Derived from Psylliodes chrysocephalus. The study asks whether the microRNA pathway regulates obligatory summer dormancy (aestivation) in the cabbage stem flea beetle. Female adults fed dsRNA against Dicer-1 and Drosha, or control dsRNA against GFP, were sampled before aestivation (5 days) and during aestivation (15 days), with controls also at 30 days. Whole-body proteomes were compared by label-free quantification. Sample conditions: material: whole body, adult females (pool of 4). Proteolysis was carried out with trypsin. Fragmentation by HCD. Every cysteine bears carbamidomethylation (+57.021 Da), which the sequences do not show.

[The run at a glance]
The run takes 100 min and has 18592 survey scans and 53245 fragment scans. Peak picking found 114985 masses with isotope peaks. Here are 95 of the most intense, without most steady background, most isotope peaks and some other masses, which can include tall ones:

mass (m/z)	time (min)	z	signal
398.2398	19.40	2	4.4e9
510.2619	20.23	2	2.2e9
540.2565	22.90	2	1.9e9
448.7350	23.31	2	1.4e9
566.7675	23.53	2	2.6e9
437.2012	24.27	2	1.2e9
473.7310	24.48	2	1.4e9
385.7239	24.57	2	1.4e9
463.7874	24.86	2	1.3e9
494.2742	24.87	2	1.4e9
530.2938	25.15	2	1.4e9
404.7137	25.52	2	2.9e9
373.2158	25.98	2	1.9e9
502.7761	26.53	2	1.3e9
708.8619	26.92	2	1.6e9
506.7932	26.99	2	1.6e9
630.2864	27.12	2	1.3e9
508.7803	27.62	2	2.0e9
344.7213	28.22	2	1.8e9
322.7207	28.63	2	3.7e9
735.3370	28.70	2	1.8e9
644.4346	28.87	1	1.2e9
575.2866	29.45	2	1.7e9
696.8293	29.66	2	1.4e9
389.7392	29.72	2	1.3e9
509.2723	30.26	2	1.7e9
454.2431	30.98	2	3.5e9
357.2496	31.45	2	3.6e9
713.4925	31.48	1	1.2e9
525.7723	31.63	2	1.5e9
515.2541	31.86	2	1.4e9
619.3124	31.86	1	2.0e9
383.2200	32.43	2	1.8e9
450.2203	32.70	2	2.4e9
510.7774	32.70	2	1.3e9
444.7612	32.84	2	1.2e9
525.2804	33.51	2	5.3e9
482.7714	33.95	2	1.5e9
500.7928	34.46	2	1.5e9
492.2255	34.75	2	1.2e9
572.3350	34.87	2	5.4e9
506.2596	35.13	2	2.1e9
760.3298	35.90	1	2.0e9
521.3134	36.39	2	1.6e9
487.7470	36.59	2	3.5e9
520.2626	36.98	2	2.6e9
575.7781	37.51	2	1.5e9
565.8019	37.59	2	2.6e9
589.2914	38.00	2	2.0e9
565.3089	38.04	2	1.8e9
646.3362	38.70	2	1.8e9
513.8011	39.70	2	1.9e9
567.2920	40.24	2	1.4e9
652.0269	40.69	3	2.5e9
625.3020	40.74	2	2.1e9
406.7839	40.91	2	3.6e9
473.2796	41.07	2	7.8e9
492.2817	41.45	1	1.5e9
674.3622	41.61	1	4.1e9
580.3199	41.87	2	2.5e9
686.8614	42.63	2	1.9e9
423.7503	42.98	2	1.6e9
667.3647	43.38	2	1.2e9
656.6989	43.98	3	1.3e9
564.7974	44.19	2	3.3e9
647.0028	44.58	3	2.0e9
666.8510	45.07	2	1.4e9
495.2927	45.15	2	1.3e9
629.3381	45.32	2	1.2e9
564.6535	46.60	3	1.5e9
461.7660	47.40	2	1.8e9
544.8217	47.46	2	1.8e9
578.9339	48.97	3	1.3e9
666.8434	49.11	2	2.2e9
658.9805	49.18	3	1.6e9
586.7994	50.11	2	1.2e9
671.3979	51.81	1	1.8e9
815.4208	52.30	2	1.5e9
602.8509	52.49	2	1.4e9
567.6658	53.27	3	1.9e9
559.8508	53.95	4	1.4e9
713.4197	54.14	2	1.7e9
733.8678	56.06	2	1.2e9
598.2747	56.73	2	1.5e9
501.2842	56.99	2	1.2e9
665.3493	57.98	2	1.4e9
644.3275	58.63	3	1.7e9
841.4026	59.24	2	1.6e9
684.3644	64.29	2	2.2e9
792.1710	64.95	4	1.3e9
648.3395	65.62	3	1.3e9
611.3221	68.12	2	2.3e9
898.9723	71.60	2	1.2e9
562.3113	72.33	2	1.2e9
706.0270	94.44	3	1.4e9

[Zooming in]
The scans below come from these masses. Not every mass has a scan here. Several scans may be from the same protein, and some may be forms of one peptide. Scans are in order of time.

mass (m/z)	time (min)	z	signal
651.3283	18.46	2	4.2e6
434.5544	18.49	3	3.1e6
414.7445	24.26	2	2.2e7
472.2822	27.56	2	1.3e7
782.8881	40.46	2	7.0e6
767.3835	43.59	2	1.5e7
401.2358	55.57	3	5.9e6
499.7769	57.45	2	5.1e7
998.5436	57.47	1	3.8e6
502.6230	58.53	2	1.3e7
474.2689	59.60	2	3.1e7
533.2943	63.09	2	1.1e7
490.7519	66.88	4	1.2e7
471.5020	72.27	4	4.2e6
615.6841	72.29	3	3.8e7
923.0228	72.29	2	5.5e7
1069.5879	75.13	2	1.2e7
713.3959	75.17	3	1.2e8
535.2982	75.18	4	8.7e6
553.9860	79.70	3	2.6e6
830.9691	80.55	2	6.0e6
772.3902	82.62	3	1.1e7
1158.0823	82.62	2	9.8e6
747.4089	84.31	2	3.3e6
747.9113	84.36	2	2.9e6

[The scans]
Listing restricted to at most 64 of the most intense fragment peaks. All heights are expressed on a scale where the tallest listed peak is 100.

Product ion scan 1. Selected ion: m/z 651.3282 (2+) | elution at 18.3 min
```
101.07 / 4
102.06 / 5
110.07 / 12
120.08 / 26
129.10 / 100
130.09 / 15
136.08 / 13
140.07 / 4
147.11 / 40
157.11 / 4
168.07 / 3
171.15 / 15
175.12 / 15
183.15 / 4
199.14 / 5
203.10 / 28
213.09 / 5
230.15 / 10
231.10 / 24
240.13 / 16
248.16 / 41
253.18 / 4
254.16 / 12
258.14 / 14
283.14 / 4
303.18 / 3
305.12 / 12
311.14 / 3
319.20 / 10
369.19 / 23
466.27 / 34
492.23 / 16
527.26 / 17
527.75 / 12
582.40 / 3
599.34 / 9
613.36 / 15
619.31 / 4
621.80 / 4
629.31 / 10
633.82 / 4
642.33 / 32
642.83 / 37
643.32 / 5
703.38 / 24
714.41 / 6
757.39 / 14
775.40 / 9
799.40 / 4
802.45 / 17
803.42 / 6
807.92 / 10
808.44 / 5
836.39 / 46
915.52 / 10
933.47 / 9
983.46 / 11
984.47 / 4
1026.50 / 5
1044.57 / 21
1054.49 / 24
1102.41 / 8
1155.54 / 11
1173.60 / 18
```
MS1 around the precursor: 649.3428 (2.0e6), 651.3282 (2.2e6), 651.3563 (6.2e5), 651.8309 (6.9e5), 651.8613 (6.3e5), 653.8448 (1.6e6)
Candidate sequences:
1) RPDGTPPDFATK: 99%
Source protein: Mitochondrial 2-oxoglutarate/malate carrier protein (PSYICH_LOCUS2028, A0A9P0CAR4)
Assignments: {"y1": 147.11, "y2": 248.16, "y3": 319.20, "y4": 466.27, "y7": 775.40, "y9": 933.47, "b2": 254.16, "b3": 369.19, "b5": 527.26, "b8": 836.39, "b9": 983.46, "b9(2+)": 492.23, "b10": 1054.49, "b10(2+)": 527.75, "b11": 1155.54, "y1-H2O": 129.10, "y1-NH3": 130.09, "y2-H2O": 230.15, "y7-H2O": 757.39, "a10": 1026.50, "prec-H2O(2+)": 642.33, "internal PD": 213.09, "F immonium": 120.08, "prec-H2O(2+)+i": 642.83}

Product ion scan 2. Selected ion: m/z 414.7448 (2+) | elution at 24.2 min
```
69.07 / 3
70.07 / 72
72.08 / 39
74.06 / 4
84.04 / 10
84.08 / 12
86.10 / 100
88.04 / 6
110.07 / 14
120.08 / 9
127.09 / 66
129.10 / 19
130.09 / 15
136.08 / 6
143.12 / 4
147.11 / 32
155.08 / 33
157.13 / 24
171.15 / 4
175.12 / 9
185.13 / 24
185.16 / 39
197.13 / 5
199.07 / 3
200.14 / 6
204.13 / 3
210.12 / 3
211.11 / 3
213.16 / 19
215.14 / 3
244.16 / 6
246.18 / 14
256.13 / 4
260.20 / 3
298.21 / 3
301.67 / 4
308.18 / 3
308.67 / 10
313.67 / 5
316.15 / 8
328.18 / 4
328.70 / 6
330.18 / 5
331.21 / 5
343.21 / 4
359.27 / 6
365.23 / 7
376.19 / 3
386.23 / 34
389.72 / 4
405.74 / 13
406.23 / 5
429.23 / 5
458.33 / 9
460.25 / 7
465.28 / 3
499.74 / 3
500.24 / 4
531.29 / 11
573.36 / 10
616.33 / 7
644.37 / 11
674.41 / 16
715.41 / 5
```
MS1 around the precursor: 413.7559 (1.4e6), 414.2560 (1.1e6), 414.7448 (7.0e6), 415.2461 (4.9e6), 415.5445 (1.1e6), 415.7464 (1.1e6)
Candidate sequences:
1) GPTDVLVK: 99%
Source protein: Mitochondrial 2-oxoglutarate/malate carrier protein (PSYICH_LOCUS2028, A0A9P0CAR4)
Assignments: {"y1": 147.11, "y2": 246.18, "y3": 359.27, "y4": 458.33, "y5": 573.36, "y6": 674.41, "y7(2+)": 386.23, "b2": 155.08, "b3": 256.13, "y1-H2O": 129.10, "y1-NH3": 130.09, "y6-H2O(2+)": 328.70, "a2": 127.09, "prec-H2O(2+)": 405.74, "prec-NH3(2+)": 406.23, "internal VL-CO": 185.16, "internal VL": 213.16, "internal TDV": 316.15, "internal DVL": 328.18, "internal TDVL": 429.23, "P immonium": 70.07, "V immonium": 72.08, "T immonium": 74.06, "K-NH3 immonium": 84.08, "L/I immonium": 86.10, "D immonium": 88.04}

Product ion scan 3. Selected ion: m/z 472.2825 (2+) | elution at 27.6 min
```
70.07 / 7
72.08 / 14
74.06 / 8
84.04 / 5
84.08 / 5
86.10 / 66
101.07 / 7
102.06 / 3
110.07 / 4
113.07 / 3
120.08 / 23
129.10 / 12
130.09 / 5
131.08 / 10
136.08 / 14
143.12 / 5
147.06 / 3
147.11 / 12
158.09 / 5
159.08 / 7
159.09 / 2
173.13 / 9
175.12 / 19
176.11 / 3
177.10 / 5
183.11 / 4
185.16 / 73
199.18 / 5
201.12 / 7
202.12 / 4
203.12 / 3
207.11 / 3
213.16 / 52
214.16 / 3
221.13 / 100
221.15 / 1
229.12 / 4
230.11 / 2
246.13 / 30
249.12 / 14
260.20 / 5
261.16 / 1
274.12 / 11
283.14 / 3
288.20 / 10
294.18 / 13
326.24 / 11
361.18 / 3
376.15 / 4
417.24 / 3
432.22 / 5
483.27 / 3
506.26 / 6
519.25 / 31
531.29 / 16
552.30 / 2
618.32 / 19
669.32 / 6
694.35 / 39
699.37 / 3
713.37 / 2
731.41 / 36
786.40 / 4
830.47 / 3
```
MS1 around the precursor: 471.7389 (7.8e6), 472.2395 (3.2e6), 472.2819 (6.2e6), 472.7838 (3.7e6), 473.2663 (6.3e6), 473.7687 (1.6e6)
Candidate sequences:
1) IVLVSAADR: 99%
Source protein: Uncharacterized protein (PSYICH_LOCUS5490, A0A9P0G9A7)
Assignments: {"y1": 175.12, "y3": 361.18, "y4": 432.22, "y5": 519.25, "y6": 618.32, "y7": 731.41, "y8": 830.47, "b2": 213.16, "b3": 326.24, "y1-NH3": 158.09, "a2": 185.16, "internal SA-CO": 131.08, "internal SA": 159.08, "internal SAA": 230.11, "V immonium": 72.08, "L/I immonium": 86.10}

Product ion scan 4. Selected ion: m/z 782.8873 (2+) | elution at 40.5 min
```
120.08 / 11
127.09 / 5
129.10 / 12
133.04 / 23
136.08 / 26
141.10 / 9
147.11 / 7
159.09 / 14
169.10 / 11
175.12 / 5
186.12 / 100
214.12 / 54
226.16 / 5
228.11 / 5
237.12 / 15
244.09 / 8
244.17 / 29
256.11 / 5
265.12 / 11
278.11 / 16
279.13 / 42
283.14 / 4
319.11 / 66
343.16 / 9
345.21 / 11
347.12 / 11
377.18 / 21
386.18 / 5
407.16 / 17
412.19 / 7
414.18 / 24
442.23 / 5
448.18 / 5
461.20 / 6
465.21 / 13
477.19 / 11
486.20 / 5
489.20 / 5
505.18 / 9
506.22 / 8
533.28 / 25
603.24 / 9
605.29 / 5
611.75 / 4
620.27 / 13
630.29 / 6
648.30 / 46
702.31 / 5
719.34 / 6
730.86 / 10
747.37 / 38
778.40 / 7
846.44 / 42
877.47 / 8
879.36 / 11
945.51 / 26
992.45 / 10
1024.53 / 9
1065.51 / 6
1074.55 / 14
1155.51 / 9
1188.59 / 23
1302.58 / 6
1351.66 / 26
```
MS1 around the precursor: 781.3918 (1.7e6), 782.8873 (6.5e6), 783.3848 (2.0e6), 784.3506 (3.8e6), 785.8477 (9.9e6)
Candidate sequences:
1) NVYNEVVVN(deam)GMTPK: 99%
Source protein: Saposin B-type domain-containing protein (PSYICH_LOCUS3014, A0A9P0G9Q4)
Assignments: {"y1": 147.11, "y2": 244.17, "y3": 345.21, "y5": 533.28, "y6": 648.30, "y7": 747.37, "y8": 846.44, "y9": 945.51, "y10": 1074.55, "y11": 1188.59, "y12": 1351.66, "b2": 214.12, "b3": 377.18, "b5": 620.27, "b6": 719.34, "y1-H2O": 129.10, "y2-H2O": 226.16, "y6-H2O": 630.29, "b5-NH3": 603.24, "b6-NH3": 702.31, "a2": 186.12, "internal NE": 244.09, "internal YN": 278.11, "internal NEV": 343.16, "internal YNE": 407.16, "internal NEVV": 442.23, "internal VYNE": 506.22, "Y immonium": 136.08}

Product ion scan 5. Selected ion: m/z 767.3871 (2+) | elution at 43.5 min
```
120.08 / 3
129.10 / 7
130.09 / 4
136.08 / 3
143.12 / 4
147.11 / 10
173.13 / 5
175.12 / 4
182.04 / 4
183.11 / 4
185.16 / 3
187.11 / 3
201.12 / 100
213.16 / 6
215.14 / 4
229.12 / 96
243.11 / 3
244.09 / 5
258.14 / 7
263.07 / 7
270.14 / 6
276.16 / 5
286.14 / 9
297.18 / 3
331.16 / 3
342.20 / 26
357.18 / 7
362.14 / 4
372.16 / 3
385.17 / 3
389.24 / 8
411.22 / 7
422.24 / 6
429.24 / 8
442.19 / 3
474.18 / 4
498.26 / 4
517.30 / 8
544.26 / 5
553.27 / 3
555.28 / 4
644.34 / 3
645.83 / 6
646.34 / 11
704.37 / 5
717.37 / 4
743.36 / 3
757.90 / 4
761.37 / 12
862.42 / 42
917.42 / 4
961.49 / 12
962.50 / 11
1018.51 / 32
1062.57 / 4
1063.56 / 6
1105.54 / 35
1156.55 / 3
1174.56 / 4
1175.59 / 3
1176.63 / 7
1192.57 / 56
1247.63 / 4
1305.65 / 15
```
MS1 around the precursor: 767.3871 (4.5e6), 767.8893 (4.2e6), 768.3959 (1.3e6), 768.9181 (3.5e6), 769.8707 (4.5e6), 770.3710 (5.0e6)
Candidate sequences:
1) DILSSGVTDEQIEK: 99%
Source protein: Saposin B-type domain-containing protein (PSYICH_LOCUS3014, A0A9P0G9Q4)
Assignments: {"y1": 147.11, "y2": 276.16, "y3": 389.24, "y4": 517.30, "y5": 646.34, "y6": 761.37, "y7": 862.42, "y8": 961.49, "y9": 1018.51, "y10": 1105.54, "y10(2+)": 553.27, "y11": 1192.57, "y12": 1305.65, "b2": 229.12, "b3": 342.20, "b4": 429.24, "y1-H2O": 129.10, "y1-NH3": 130.09, "y2-H2O": 258.14, "y6-H2O": 743.36, "y10-H2O(2+)": 544.26, "y11-H2O": 1174.56, "b4-H2O": 411.22, "b5-H2O": 498.26, "b6-H2O": 555.28, "a2": 201.12, "internal SSGV": 331.16}

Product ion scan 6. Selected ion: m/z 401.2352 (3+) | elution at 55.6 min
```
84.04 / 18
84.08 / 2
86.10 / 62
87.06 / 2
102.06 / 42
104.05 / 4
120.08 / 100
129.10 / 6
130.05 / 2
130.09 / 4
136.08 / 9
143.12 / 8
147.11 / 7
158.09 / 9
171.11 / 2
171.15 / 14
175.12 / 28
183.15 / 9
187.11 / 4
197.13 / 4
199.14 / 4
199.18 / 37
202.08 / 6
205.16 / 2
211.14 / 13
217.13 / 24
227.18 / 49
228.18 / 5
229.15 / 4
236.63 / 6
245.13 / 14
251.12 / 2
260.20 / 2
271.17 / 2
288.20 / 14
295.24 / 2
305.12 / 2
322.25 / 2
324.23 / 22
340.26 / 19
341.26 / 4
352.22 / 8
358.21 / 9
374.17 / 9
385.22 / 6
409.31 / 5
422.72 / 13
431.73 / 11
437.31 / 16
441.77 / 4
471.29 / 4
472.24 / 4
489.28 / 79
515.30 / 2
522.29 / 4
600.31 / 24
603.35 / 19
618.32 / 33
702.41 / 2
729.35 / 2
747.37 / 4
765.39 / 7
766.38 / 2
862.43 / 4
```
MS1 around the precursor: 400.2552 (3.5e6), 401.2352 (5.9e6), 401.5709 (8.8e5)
Candidate sequences:
1) IIIPFESNIR: 99%
Source protein: Cytochrome c oxidase subunit 2 (cox2, A0A3G1GS59)
Assignments: {"y1": 175.12, "y2": 288.20, "y4": 489.28, "y5": 618.32, "y6": 765.39, "y7(2+)": 431.73, "b2": 227.18, "b3": 340.26, "b4": 437.31, "y1-NH3": 158.09, "y2-NH3": 271.17, "y3-NH3": 385.22, "y4-NH3(2+)": 236.63, "y5-H2O": 600.31, "y7-H2O(2+)": 422.72, "b3-H2O": 322.25, "a2": 199.18, "internal IP-CO": 183.15, "internal SN": 202.08, "internal IP": 211.14, "internal IIP": 324.23, "internal IPF": 358.21, "internal PFE": 374.17, "E-H2O immonium": 84.04, "L/I immonium": 86.10, "N immonium": 87.06, "E immonium": 102.06, "F immonium": 120.08}

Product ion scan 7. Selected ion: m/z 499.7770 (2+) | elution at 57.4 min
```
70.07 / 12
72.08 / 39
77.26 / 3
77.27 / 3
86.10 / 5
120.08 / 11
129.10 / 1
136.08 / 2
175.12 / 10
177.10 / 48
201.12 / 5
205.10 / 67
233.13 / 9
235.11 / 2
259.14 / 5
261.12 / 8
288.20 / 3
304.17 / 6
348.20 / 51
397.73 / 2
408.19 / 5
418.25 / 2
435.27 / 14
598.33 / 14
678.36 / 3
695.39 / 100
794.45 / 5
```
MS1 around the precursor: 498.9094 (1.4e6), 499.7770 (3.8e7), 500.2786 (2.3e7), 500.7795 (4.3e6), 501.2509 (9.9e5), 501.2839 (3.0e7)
Candidate sequences:
1) GFVPYFLR: 99%
Source protein: Mitochondrial 2-oxoglutarate/malate carrier protein (PSYICH_LOCUS2028, A0A9P0CAR4)
Assignments: {"y1": 175.12, "y2": 288.20, "y3": 435.27, "y4": 598.33, "y5": 695.39, "y5(2+)": 348.20, "y6": 794.45, "y6(2+)": 397.73, "b2": 205.10, "b3": 304.17, "y3-NH3": 418.25, "y5-NH3": 678.36, "a2": 177.10, "internal PY-CO": 233.13, "internal PY": 261.12, "internal PYF": 408.19, "P immonium": 70.07, "V immonium": 72.08, "L/I immonium": 86.10, "F immonium": 120.08, "Y immonium": 136.08}

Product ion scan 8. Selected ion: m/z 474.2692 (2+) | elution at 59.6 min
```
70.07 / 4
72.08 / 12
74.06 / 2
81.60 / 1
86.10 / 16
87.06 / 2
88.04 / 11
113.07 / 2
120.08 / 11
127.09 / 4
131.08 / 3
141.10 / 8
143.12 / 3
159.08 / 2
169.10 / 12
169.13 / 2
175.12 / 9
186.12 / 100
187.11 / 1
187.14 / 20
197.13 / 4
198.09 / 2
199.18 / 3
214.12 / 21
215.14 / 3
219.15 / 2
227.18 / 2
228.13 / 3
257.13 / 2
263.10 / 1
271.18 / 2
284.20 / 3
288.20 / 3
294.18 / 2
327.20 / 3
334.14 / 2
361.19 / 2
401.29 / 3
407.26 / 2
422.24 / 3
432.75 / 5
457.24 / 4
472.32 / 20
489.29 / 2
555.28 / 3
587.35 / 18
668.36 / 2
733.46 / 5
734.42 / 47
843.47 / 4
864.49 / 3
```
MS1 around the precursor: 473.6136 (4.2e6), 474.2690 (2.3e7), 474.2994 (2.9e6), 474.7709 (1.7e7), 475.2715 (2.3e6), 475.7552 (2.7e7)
Candidate sequences:
1) NVFDALLR: 99%
Source protein: Mitochondrial 2-oxoglutarate/malate carrier protein (PSYICH_LOCUS2028, A0A9P0CAR4)
Assignments: {"y1": 175.12, "y2": 288.20, "y3": 401.29, "y4": 472.32, "y5": 587.35, "y5(2+)": 294.18, "y6": 734.42, "b2": 214.12, "b3": 361.19, "y2-NH3": 271.18, "a1": 87.06, "a2": 186.12, "internal LL-CO": 199.18, "internal LL": 227.18, "internal FD": 263.10, "internal FDA": 334.14, "V immonium": 72.08, "L/I immonium": 86.10, "D immonium": 88.04, "F immonium": 120.08}

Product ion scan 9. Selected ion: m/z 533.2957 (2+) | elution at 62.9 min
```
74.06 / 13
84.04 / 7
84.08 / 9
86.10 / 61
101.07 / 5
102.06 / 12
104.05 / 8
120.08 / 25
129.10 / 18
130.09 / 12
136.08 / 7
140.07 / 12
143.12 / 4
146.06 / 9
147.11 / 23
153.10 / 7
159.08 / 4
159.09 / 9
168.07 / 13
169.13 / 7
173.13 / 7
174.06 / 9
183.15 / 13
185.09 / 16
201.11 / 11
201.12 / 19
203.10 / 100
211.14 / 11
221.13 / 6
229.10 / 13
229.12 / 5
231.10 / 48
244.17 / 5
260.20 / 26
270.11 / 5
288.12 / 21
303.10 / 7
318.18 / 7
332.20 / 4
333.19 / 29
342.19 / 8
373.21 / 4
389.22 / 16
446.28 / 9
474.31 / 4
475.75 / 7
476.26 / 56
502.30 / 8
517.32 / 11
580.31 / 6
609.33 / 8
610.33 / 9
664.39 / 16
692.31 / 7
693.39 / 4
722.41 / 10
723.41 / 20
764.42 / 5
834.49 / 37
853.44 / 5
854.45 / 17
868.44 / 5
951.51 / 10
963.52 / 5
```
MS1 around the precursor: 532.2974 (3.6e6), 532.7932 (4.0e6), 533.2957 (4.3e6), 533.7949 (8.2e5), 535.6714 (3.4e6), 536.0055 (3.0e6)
Candidate sequences:
1) TEGLFALWK at M+1: 99%
Source protein: Mitochondrial 2-oxoglutarate/malate carrier protein (PSYICH_LOCUS2028, A0A9P0CAR4)
Assignments: {"y1": 147.11, "y2": 333.19, "y3": 446.28, "y4": 517.32, "y5": 664.39, "y7": 834.49, "y8": 963.52, "b2": 231.10, "b3": 288.12, "y1-H2O": 129.10, "y1-NH3": 130.09, "b3-H2O": 270.11, "a1": 74.06, "a2": 203.10, "internal GLF": 318.18, "internal LFA": 332.20, "internal GLFA": 389.22, "E-H2O immonium": 84.04, "K-NH3 immonium": 84.08, "L/I immonium": 86.10, "E immonium": 102.06, "F immonium": 120.08, "W immonium": 159.09}

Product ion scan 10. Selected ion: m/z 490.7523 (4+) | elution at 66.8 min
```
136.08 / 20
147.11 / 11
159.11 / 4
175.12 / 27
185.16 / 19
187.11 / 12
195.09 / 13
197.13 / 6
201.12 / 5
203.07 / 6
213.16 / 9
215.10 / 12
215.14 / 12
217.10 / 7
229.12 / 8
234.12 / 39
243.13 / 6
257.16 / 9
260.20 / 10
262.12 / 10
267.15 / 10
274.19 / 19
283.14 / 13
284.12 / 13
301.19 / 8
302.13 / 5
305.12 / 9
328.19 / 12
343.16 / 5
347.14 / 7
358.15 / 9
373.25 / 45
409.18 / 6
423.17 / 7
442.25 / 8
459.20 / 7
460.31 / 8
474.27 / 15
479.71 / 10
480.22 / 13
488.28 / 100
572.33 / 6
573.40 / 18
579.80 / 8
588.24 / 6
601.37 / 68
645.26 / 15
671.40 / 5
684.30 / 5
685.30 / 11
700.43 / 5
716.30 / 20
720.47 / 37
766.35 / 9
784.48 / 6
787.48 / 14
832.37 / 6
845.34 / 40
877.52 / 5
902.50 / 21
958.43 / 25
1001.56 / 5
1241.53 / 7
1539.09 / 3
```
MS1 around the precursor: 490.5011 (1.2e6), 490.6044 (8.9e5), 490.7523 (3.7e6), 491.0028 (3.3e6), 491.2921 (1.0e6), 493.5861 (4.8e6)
Candidate sequences: not identified

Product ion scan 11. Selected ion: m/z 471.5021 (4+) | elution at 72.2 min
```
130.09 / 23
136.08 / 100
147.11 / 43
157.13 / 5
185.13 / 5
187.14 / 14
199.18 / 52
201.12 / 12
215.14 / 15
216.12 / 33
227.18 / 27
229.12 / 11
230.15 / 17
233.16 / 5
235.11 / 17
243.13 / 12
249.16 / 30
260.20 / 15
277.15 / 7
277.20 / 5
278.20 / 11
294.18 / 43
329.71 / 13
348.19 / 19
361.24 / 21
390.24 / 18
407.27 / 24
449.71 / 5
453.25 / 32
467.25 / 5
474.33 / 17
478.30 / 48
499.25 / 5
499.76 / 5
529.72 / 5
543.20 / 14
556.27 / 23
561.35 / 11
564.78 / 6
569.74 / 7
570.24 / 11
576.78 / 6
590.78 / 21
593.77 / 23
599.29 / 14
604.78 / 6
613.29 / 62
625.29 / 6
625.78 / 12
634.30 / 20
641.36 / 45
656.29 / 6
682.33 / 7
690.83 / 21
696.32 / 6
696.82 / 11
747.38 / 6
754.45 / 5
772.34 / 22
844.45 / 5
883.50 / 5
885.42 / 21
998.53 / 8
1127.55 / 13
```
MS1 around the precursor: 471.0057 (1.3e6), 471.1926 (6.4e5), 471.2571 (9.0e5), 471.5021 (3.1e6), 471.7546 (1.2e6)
Candidate sequences:
1) LIYILDEVNNPSITIK and a calcium ion in place of two protons (+37.947 Da), position not fixed by the fragments: 90%
Source protein: Cytochrome c oxidase subunit 2 (cox2, A0A3G1GS59)
Assignments: {"y1": 147.11, "y2": 260.20, "y3": 361.24, "y4": 474.33, "y5": 561.35, "y6(2+)": 329.71, "y10(2+)": 576.78, "y11(2+)": 634.30, "y12(2+)": 690.83, "y13(2+)": 747.38, "b2": 227.18, "b3": 390.24, "y1-NH3": 130.09, "y7-H2O": 754.45, "y11-H2O(2+)": 625.29, "y11-NH3(2+)": 625.78, "y12-NH3(2+)": 682.33, "a2": 199.18, "prec-NH3(4+)": 467.25, "Y immonium": 136.08}

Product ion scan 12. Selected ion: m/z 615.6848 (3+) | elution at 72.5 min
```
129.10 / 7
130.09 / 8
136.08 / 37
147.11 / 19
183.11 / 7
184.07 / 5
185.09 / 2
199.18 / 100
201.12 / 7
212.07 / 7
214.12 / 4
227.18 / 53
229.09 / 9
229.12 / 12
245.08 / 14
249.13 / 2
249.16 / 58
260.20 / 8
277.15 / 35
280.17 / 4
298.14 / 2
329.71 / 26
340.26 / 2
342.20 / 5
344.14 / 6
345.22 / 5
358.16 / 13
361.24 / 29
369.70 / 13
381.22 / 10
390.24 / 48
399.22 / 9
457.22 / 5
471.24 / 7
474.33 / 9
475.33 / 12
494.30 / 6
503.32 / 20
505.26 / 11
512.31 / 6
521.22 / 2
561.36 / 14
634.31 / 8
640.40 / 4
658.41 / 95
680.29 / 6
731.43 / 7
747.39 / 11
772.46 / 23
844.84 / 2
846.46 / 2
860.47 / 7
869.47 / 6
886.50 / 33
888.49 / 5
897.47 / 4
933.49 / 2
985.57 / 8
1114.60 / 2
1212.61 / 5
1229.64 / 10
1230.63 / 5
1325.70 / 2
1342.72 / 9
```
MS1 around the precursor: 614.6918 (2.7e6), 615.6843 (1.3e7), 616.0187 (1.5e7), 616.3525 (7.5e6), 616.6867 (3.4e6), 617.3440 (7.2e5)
Against scan 11, this peptide measures about 37.95 Da lighter. Recurring here: that scan's b2, b3, y1, y2, y3, y4, y5 and y6(2+).
Candidate sequences:
1) LIYILDEVNNPSITIK: 99%
Source protein: Cytochrome c oxidase subunit 2 (cox2, A0A3G1GS59)
Assignments: {"y1": 147.11, "y2": 260.20, "y3": 361.24, "y4": 474.33, "y5": 561.36, "y6": 658.41, "y6(2+)": 329.71, "y7": 772.46, "y8": 886.50, "y9": 985.57, "y10": 1114.60, "y11": 1229.64, "y12": 1342.72, "b2": 227.18, "b3": 390.24, "b4": 503.32, "b6": 731.43, "b7": 860.47, "y1-H2O": 129.10, "y1-NH3": 130.09, "y6-H2O": 640.40, "y8-NH3": 869.47, "y11-NH3": 1212.61, "y12-NH3": 1325.70, "a2": 199.18, "a4": 475.33, "internal SI-H2O": 183.11, "internal PS": 185.09, "internal SI": 201.12, "internal VN": 214.12, "internal NN": 229.09, "internal LD": 229.12, "internal DE": 245.08, "internal IY-CO": 249.16, "internal IY": 277.15, "internal ILD": 342.20, "internal DEV": 344.14, "internal LDE": 358.16, "internal PSIT": 399.22, "internal ILDE": 471.24, "internal YILD": 505.26, "internal PSITI": 512.31, "Y immonium": 136.08}

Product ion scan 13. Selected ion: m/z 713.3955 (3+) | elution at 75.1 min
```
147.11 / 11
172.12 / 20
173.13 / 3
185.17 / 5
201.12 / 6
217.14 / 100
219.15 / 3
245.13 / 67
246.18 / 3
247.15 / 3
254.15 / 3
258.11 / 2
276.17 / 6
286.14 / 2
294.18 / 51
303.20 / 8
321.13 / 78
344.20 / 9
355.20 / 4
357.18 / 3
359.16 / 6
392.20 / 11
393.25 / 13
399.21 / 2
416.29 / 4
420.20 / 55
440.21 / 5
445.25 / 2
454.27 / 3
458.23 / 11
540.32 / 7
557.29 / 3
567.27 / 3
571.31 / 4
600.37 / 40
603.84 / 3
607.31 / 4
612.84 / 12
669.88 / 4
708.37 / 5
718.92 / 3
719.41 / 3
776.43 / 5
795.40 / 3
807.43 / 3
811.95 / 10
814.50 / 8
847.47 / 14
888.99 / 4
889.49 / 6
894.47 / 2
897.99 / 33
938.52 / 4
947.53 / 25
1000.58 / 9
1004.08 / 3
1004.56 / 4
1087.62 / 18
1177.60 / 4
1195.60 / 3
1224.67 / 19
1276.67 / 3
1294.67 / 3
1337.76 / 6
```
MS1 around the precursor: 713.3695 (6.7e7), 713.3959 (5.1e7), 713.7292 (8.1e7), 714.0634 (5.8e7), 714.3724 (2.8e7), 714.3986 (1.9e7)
Candidate sequences:
1) MLVTAADVIHSWTIPSLGVK: 99%
Source protein: Cytochrome c oxidase subunit 2 (cox2, A0A3G1GS59)
Assignments: {"y1": 147.11, "y2": 246.18, "y3": 303.20, "y4": 416.29, "y6": 600.37, "y8": 814.50, "y9": 1000.58, "y10": 1087.62, "y11": 1224.67, "y11(2+)": 612.84, "y12": 1337.76, "y13(2+)": 718.92, "y14(2+)": 776.43, "y15(2+)": 811.95, "y16(2+)": 847.47, "y17(2+)": 897.99, "y18(2+)": 947.53, "y19(2+)": 1004.08, "b2": 245.13, "b3": 344.20, "b4": 445.25, "y11-H2O(2+)": 603.84, "y17-H2O(2+)": 888.99, "y18-H2O(2+)": 938.52, "a2": 217.14, "internal VT": 201.12, "internal AAD": 258.11, "internal ADV": 286.14, "internal PSLG": 355.20, "internal AADV": 357.18, "internal TAAD": 359.16, "internal PSLGV": 454.27, "y17-H2O(2+)+i": 889.49}

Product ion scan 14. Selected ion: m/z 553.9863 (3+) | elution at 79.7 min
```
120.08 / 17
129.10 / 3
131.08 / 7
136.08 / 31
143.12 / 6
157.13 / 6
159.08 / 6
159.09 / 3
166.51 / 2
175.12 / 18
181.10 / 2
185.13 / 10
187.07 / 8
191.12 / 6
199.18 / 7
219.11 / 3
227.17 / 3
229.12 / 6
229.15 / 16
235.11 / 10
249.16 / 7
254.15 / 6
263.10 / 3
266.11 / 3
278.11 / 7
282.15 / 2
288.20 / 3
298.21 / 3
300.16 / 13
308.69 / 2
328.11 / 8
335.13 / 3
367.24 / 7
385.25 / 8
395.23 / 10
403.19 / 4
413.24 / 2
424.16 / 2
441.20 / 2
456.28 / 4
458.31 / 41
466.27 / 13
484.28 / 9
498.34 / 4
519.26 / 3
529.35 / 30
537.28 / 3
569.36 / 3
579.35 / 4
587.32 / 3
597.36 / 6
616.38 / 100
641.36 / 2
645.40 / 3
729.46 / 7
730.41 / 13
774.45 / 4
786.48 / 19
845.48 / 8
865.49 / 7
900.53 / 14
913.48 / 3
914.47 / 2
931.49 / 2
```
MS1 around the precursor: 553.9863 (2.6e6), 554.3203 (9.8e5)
Candidate sequences:
1) EGILALYNGLSAGLLR: 99%
Source protein: Mitochondrial 2-oxoglutarate/malate carrier protein (PSYICH_LOCUS2028, A0A9P0CAR4)
Assignments: {"y1": 175.12, "y2": 288.20, "y4": 458.31, "y5": 529.35, "y6": 616.38, "y6(2+)": 308.69, "y7": 729.46, "y8": 786.48, "y9": 900.53, "b2": 187.07, "b3": 300.16, "b4": 413.24, "b5": 484.28, "b6": 597.36, "b9": 931.49, "b3-H2O": 282.15, "b4-H2O": 395.23, "b5-H2O": 466.27, "b6-H2O": 579.35, "b9-H2O": 913.48, "b9-NH3": 914.47, "a2": 159.08, "a5": 456.28, "a6": 569.36, "internal LA-CO": 157.13, "internal LA": 185.13, "internal IL-CO": 199.18, "internal IL": 227.17, "internal YN": 278.11, "internal ILA": 298.21, "internal YNG": 335.13, "Y immonium": 136.08}

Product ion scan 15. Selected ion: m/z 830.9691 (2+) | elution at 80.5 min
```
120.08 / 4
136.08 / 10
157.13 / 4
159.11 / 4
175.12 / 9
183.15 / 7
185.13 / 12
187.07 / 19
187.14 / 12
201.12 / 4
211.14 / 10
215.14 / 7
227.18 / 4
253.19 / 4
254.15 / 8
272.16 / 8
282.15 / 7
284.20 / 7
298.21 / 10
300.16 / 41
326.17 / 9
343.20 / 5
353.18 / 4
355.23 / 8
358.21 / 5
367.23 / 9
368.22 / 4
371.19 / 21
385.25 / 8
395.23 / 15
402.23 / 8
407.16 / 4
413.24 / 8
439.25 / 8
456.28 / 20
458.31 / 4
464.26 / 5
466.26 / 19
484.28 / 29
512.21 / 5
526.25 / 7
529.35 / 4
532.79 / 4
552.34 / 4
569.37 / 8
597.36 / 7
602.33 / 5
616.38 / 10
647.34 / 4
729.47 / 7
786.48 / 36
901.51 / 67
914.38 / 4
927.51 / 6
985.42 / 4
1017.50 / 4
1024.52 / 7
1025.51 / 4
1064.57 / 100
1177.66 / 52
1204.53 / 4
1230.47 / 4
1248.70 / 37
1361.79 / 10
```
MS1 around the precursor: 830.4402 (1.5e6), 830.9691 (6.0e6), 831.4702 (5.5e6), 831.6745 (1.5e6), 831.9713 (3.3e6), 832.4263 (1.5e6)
Compared with scan 14, the neutral mass is about 0.99 Da heavier. Shared peaks include scan 14's b5, b6, y1, y4, y5, y6, y7 and y8. Shifted by that mass: scan 14's y9 to 901.51.
Candidate sequences:
1) EGILALYN(deam)GLSAGLLR: 99%
Source protein: Mitochondrial 2-oxoglutarate/malate carrier protein (PSYICH_LOCUS2028, A0A9P0CAR4)
Assignments: {"y1": 175.12, "y4": 458.31, "y5": 529.35, "y6": 616.38, "y7": 729.47, "y8": 786.48, "y9": 901.51, "y10": 1064.57, "y10(2+)": 532.79, "y11": 1177.66, "y12": 1248.70, "y13": 1361.79, "b2": 187.07, "b3": 300.16, "b4": 413.24, "b5": 484.28, "b6": 597.36, "b3-H2O": 282.15, "b4-H2O": 395.23, "b5-H2O": 466.26, "a3": 272.16, "a4": 385.25, "a5": 456.28, "a6": 569.37, "internal LA-CO": 157.13, "internal LA": 185.13, "internal LS": 201.12, "internal IL": 227.18, "internal GIL": 284.20, "internal ILA": 298.21, "internal GILA": 355.23, "Y immonium": 136.08}

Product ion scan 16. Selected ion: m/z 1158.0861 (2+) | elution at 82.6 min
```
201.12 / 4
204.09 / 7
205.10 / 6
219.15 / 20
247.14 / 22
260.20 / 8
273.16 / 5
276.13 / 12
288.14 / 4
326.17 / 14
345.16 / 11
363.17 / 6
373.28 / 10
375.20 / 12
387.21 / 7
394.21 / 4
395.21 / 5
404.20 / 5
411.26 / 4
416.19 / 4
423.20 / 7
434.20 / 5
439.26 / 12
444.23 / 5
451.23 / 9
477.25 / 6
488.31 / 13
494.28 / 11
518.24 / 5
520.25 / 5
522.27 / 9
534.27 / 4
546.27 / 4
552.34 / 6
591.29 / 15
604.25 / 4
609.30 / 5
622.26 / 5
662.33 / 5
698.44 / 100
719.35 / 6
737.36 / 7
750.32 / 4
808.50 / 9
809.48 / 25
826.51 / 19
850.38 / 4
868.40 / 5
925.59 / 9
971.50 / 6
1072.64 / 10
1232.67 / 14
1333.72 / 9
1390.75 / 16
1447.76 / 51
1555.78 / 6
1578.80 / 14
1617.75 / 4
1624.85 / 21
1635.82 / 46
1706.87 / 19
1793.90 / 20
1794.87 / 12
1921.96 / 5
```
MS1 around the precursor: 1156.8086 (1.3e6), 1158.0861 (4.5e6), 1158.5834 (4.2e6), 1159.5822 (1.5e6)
Candidate sequences:
1) FVFGASAGMGGTCFVQPLDLLK: 99%
Source protein: Mitochondrial 2-oxoglutarate/malate carrier protein (PSYICH_LOCUS2028, A0A9P0CAR4)
Assignments: {"y2": 260.20, "y3": 373.28, "y4": 488.31, "y6": 698.44, "y7": 826.51, "y9": 1072.64, "y10": 1232.67, "y11": 1333.72, "y12": 1390.75, "y13": 1447.76, "y14": 1578.80, "y15": 1635.82, "y16": 1706.87, "y17": 1793.90, "y19": 1921.96, "b2": 247.14, "b3": 394.21, "b4": 451.23, "b5": 522.27, "b6": 609.30, "b8": 737.36, "b9": 868.40, "y7-H2O": 808.50, "y7-NH3": 809.48, "b6-H2O": 591.29, "b7-H2O": 662.33, "b8-H2O": 719.35, "a2": 219.15, "a5": 494.28, "internal FG": 205.10, "internal FGA": 276.13, "internal PLD": 326.17, "internal FGAS": 363.17, "internal FVQ": 375.20, "internal PLDL": 439.26, "internal PLDLL": 552.34}

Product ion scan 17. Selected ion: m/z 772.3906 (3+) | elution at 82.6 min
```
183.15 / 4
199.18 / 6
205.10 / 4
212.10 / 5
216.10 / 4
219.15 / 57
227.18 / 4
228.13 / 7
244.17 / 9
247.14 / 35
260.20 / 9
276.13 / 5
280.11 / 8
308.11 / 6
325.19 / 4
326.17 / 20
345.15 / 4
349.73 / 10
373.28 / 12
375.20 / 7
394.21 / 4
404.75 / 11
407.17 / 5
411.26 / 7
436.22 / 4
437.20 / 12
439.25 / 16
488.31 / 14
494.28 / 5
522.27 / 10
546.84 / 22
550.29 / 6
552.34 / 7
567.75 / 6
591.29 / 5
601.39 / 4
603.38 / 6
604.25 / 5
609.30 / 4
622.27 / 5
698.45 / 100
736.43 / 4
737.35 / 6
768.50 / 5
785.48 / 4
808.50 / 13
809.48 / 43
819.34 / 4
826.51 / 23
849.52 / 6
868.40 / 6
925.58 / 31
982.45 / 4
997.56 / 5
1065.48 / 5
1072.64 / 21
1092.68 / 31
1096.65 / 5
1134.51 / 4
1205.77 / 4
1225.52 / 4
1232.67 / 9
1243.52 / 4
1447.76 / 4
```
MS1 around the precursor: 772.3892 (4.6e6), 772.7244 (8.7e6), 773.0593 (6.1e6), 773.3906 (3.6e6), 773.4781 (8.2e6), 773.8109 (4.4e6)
The same neutral mass as scan 16, at another charge and at about the same time. Recurring here: scan 16's y2, y3, y4, y6, y7, y9, y10 and y13.
Candidate sequences:
1) FVFGASAGMGGTCFVQPLDLLK: 99%
Source protein: Mitochondrial 2-oxoglutarate/malate carrier protein (PSYICH_LOCUS2028, A0A9P0CAR4)
Assignments: {"y2": 260.20, "y3": 373.28, "y4": 488.31, "y5": 601.39, "y6": 698.45, "y6(2+)": 349.73, "y7": 826.51, "y8": 925.58, "y9": 1072.64, "y10": 1232.67, "y13": 1447.76, "b2": 247.14, "b3": 394.21, "b5": 522.27, "b6": 609.30, "b8": 737.35, "b9": 868.40, "b11": 982.45, "b13": 1243.52, "y7-H2O": 808.50, "y7-NH3": 809.48, "y7-H2O(2+)": 404.75, "b6-H2O": 591.29, "b12-H2O": 1065.48, "b13-H2O": 1225.52, "a2": 219.15, "a5": 494.28, "internal LL-CO": 199.18, "internal FG": 205.10, "internal GAS": 216.10, "internal LL": 227.18, "internal VQ": 228.13, "internal FGA": 276.13, "internal CF-CO": 280.11, "internal CF": 308.11, "internal VQP": 325.19, "internal PLD": 326.17, "internal FVQ": 375.20, "internal CFV": 407.17, "internal PLDL": 439.25, "internal PLDLL": 552.34}

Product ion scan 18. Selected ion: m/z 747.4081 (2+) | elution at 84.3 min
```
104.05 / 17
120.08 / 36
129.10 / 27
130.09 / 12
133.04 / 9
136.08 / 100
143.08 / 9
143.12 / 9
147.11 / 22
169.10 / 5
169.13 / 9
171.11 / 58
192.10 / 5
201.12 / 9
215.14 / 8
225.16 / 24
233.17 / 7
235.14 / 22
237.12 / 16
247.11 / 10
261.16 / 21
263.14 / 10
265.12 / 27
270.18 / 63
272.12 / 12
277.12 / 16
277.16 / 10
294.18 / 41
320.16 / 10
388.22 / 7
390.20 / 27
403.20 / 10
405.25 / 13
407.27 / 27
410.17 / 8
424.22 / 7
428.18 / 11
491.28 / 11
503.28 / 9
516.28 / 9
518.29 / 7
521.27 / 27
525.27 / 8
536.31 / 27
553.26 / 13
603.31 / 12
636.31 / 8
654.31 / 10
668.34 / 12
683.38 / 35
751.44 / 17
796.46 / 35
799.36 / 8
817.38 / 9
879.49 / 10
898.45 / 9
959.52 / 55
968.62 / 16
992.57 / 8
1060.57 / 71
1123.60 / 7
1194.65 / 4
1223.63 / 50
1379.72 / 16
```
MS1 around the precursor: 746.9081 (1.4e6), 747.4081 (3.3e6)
Candidate sequences:
1) LGVYTYLFEIFK at M+1: 99%
Source protein: Mitochondrial 2-oxoglutarate/malate carrier protein (PSYICH_LOCUS2028, A0A9P0CAR4)
Assignments: {"y1": 147.11, "y2": 294.18, "y3": 407.27, "y4": 536.31, "y5": 683.38, "y6": 796.46, "y7": 959.52, "y8": 1060.57, "y9": 1223.63, "y11": 1379.72, "b2": 171.11, "b3": 270.18, "y1-H2O": 129.10, "y1-NH3": 130.09, "y2-NH3": 277.16, "y4-H2O": 518.29, "y9-H2O(2+)": 603.31, "b5-H2O": 516.28, "a2": 143.12, "internal VY-CO": 235.14, "internal YT-CO": 237.12, "internal YT-H2O": 247.11, "internal VY": 263.14, "internal YT": 265.12, "internal FE": 277.12, "internal GVY": 320.16, "internal LFE": 390.20, "internal YTY-H2O": 410.17, "internal YTY": 428.18, "internal LFEI": 503.28, "internal TYLF": 525.27, "internal YLFE": 553.26, "F immonium": 120.08, "Y immonium": 136.08}

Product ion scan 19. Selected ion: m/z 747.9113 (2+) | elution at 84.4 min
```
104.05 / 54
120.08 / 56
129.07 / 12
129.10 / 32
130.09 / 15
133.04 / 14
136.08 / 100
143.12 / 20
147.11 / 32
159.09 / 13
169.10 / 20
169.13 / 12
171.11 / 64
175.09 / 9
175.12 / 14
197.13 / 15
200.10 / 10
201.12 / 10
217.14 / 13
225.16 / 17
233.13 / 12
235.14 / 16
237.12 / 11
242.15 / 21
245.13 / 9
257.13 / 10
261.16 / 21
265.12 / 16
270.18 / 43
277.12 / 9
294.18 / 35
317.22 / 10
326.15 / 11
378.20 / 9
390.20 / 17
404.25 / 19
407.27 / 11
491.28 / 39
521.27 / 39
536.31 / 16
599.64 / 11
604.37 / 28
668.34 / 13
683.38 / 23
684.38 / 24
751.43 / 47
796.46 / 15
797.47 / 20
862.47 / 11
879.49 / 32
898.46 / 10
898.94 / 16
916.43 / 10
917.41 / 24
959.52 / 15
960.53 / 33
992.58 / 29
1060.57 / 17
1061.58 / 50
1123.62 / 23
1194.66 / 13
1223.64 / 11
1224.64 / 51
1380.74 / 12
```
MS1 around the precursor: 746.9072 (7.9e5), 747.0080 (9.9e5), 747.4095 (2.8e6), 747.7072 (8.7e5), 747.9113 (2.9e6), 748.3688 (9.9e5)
Candidate sequences:
1) LGVYTYLFEIFK at M+2: 99%
Source protein: Mitochondrial 2-oxoglutarate/malate carrier protein (PSYICH_LOCUS2028, A0A9P0CAR4)
Assignments: {"y1": 147.11, "y2": 294.18, "y3": 407.27, "y4": 536.31, "y5": 683.38, "y6": 796.46, "y7": 959.52, "y8": 1060.57, "y9": 1223.64, "b2": 171.11, "b3": 270.18, "y1-H2O": 129.10, "y1-NH3": 130.09, "a2": 143.12, "internal TYL": 378.20, "internal LFE": 390.20, "F immonium": 120.08, "Y immonium": 136.08, "y5+i": 684.38, "y6+i": 797.47, "y7+i": 960.53, "y8+i": 1061.58, "y9+i": 1224.64}

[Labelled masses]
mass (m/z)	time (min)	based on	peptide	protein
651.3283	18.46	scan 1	RPDGTPPDFATK	Mitochondrial 2-oxoglutarate/malate carrier protein (A0A9P0CAR4)
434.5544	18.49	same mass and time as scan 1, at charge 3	RPDGTPPDFATK	Mitochondrial 2-oxoglutarate/malate carrier protein (A0A9P0CAR4)
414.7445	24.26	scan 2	GPTDVLVK	Mitochondrial 2-oxoglutarate/malate carrier protein (A0A9P0CAR4)
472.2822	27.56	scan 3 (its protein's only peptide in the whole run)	IVLVSAADR	Uncharacterized protein (A0A9P0G9A7) (rests on one peptide)
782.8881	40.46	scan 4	NVYNEVVVN(deam)GMTPK	Saposin B-type domain-containing protein (A0A9P0G9Q4)
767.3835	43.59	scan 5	DILSSGVTDEQIEK	Saposin B-type domain-containing protein (A0A9P0G9Q4)
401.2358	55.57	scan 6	IIIPFESNIR	cox2
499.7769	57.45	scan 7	GFVPYFLR	Mitochondrial 2-oxoglutarate/malate carrier protein (A0A9P0CAR4)
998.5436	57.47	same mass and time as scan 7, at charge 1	GFVPYFLR	Mitochondrial 2-oxoglutarate/malate carrier protein (A0A9P0CAR4)
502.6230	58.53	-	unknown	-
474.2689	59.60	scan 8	NVFDALLR	Mitochondrial 2-oxoglutarate/malate carrier protein (A0A9P0CAR4)
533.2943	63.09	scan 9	TEGLFALWK at M+1	Mitochondrial 2-oxoglutarate/malate carrier protein (A0A9P0CAR4)
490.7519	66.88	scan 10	unknown	-
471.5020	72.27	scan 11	LIYILDEVNNPSITIK with a calcium ion in place of two protons (+37.947 Da); the site is not settled	cox2
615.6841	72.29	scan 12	LIYILDEVNNPSITIK	cox2
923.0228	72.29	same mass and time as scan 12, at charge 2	LIYILDEVNNPSITIK	cox2
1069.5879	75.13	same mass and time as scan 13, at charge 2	MLVTAADVIHSWTIPSLGVK	cox2
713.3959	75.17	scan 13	MLVTAADVIHSWTIPSLGVK	cox2
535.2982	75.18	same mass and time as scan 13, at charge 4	MLVTAADVIHSWTIPSLGVK	cox2
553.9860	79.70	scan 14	EGILALYNGLSAGLLR	Mitochondrial 2-oxoglutarate/malate carrier protein (A0A9P0CAR4)
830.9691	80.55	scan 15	EGILALYN(deam)GLSAGLLR	Mitochondrial 2-oxoglutarate/malate carrier protein (A0A9P0CAR4)
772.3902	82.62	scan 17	FVFGASAGMGGTCFVQPLDLLK	Mitochondrial 2-oxoglutarate/malate carrier protein (A0A9P0CAR4)
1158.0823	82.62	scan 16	FVFGASAGMGGTCFVQPLDLLK	Mitochondrial 2-oxoglutarate/malate carrier protein (A0A9P0CAR4)
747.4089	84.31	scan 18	LGVYTYLFEIFK at M+1	Mitochondrial 2-oxoglutarate/malate carrier protein (A0A9P0CAR4)
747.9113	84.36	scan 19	LGVYTYLFEIFK at M+2	Mitochondrial 2-oxoglutarate/malate carrier protein (A0A9P0CAR4)

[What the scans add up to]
- Scans 1, 2, 7, 8, 9, 14, 15, 16, 17, 18 and 19: 8 peptides of Mitochondrial 2-oxoglutarate/malate carrier protein (PSYICH_LOCUS2028, A0A9P0CAR4). These scans cover residues 13-34, 63-78, 87-110, 151-158, 249-256 and 260-276 of its 308 residues.
- Scans 4 and 5: 2 peptides of Saposin B-type domain-containing protein (PSYICH_LOCUS3014, A0A9P0G9Q4). These scans cover residues 37-50 and 77-90 of its 99 residues.
- Scans 6, 11, 12 and 13: 3 peptides of Cytochrome c oxidase subunit 2 (cox2, A0A3G1GS59). These scans cover residues 76-91 and 135-164 of its 222 residues.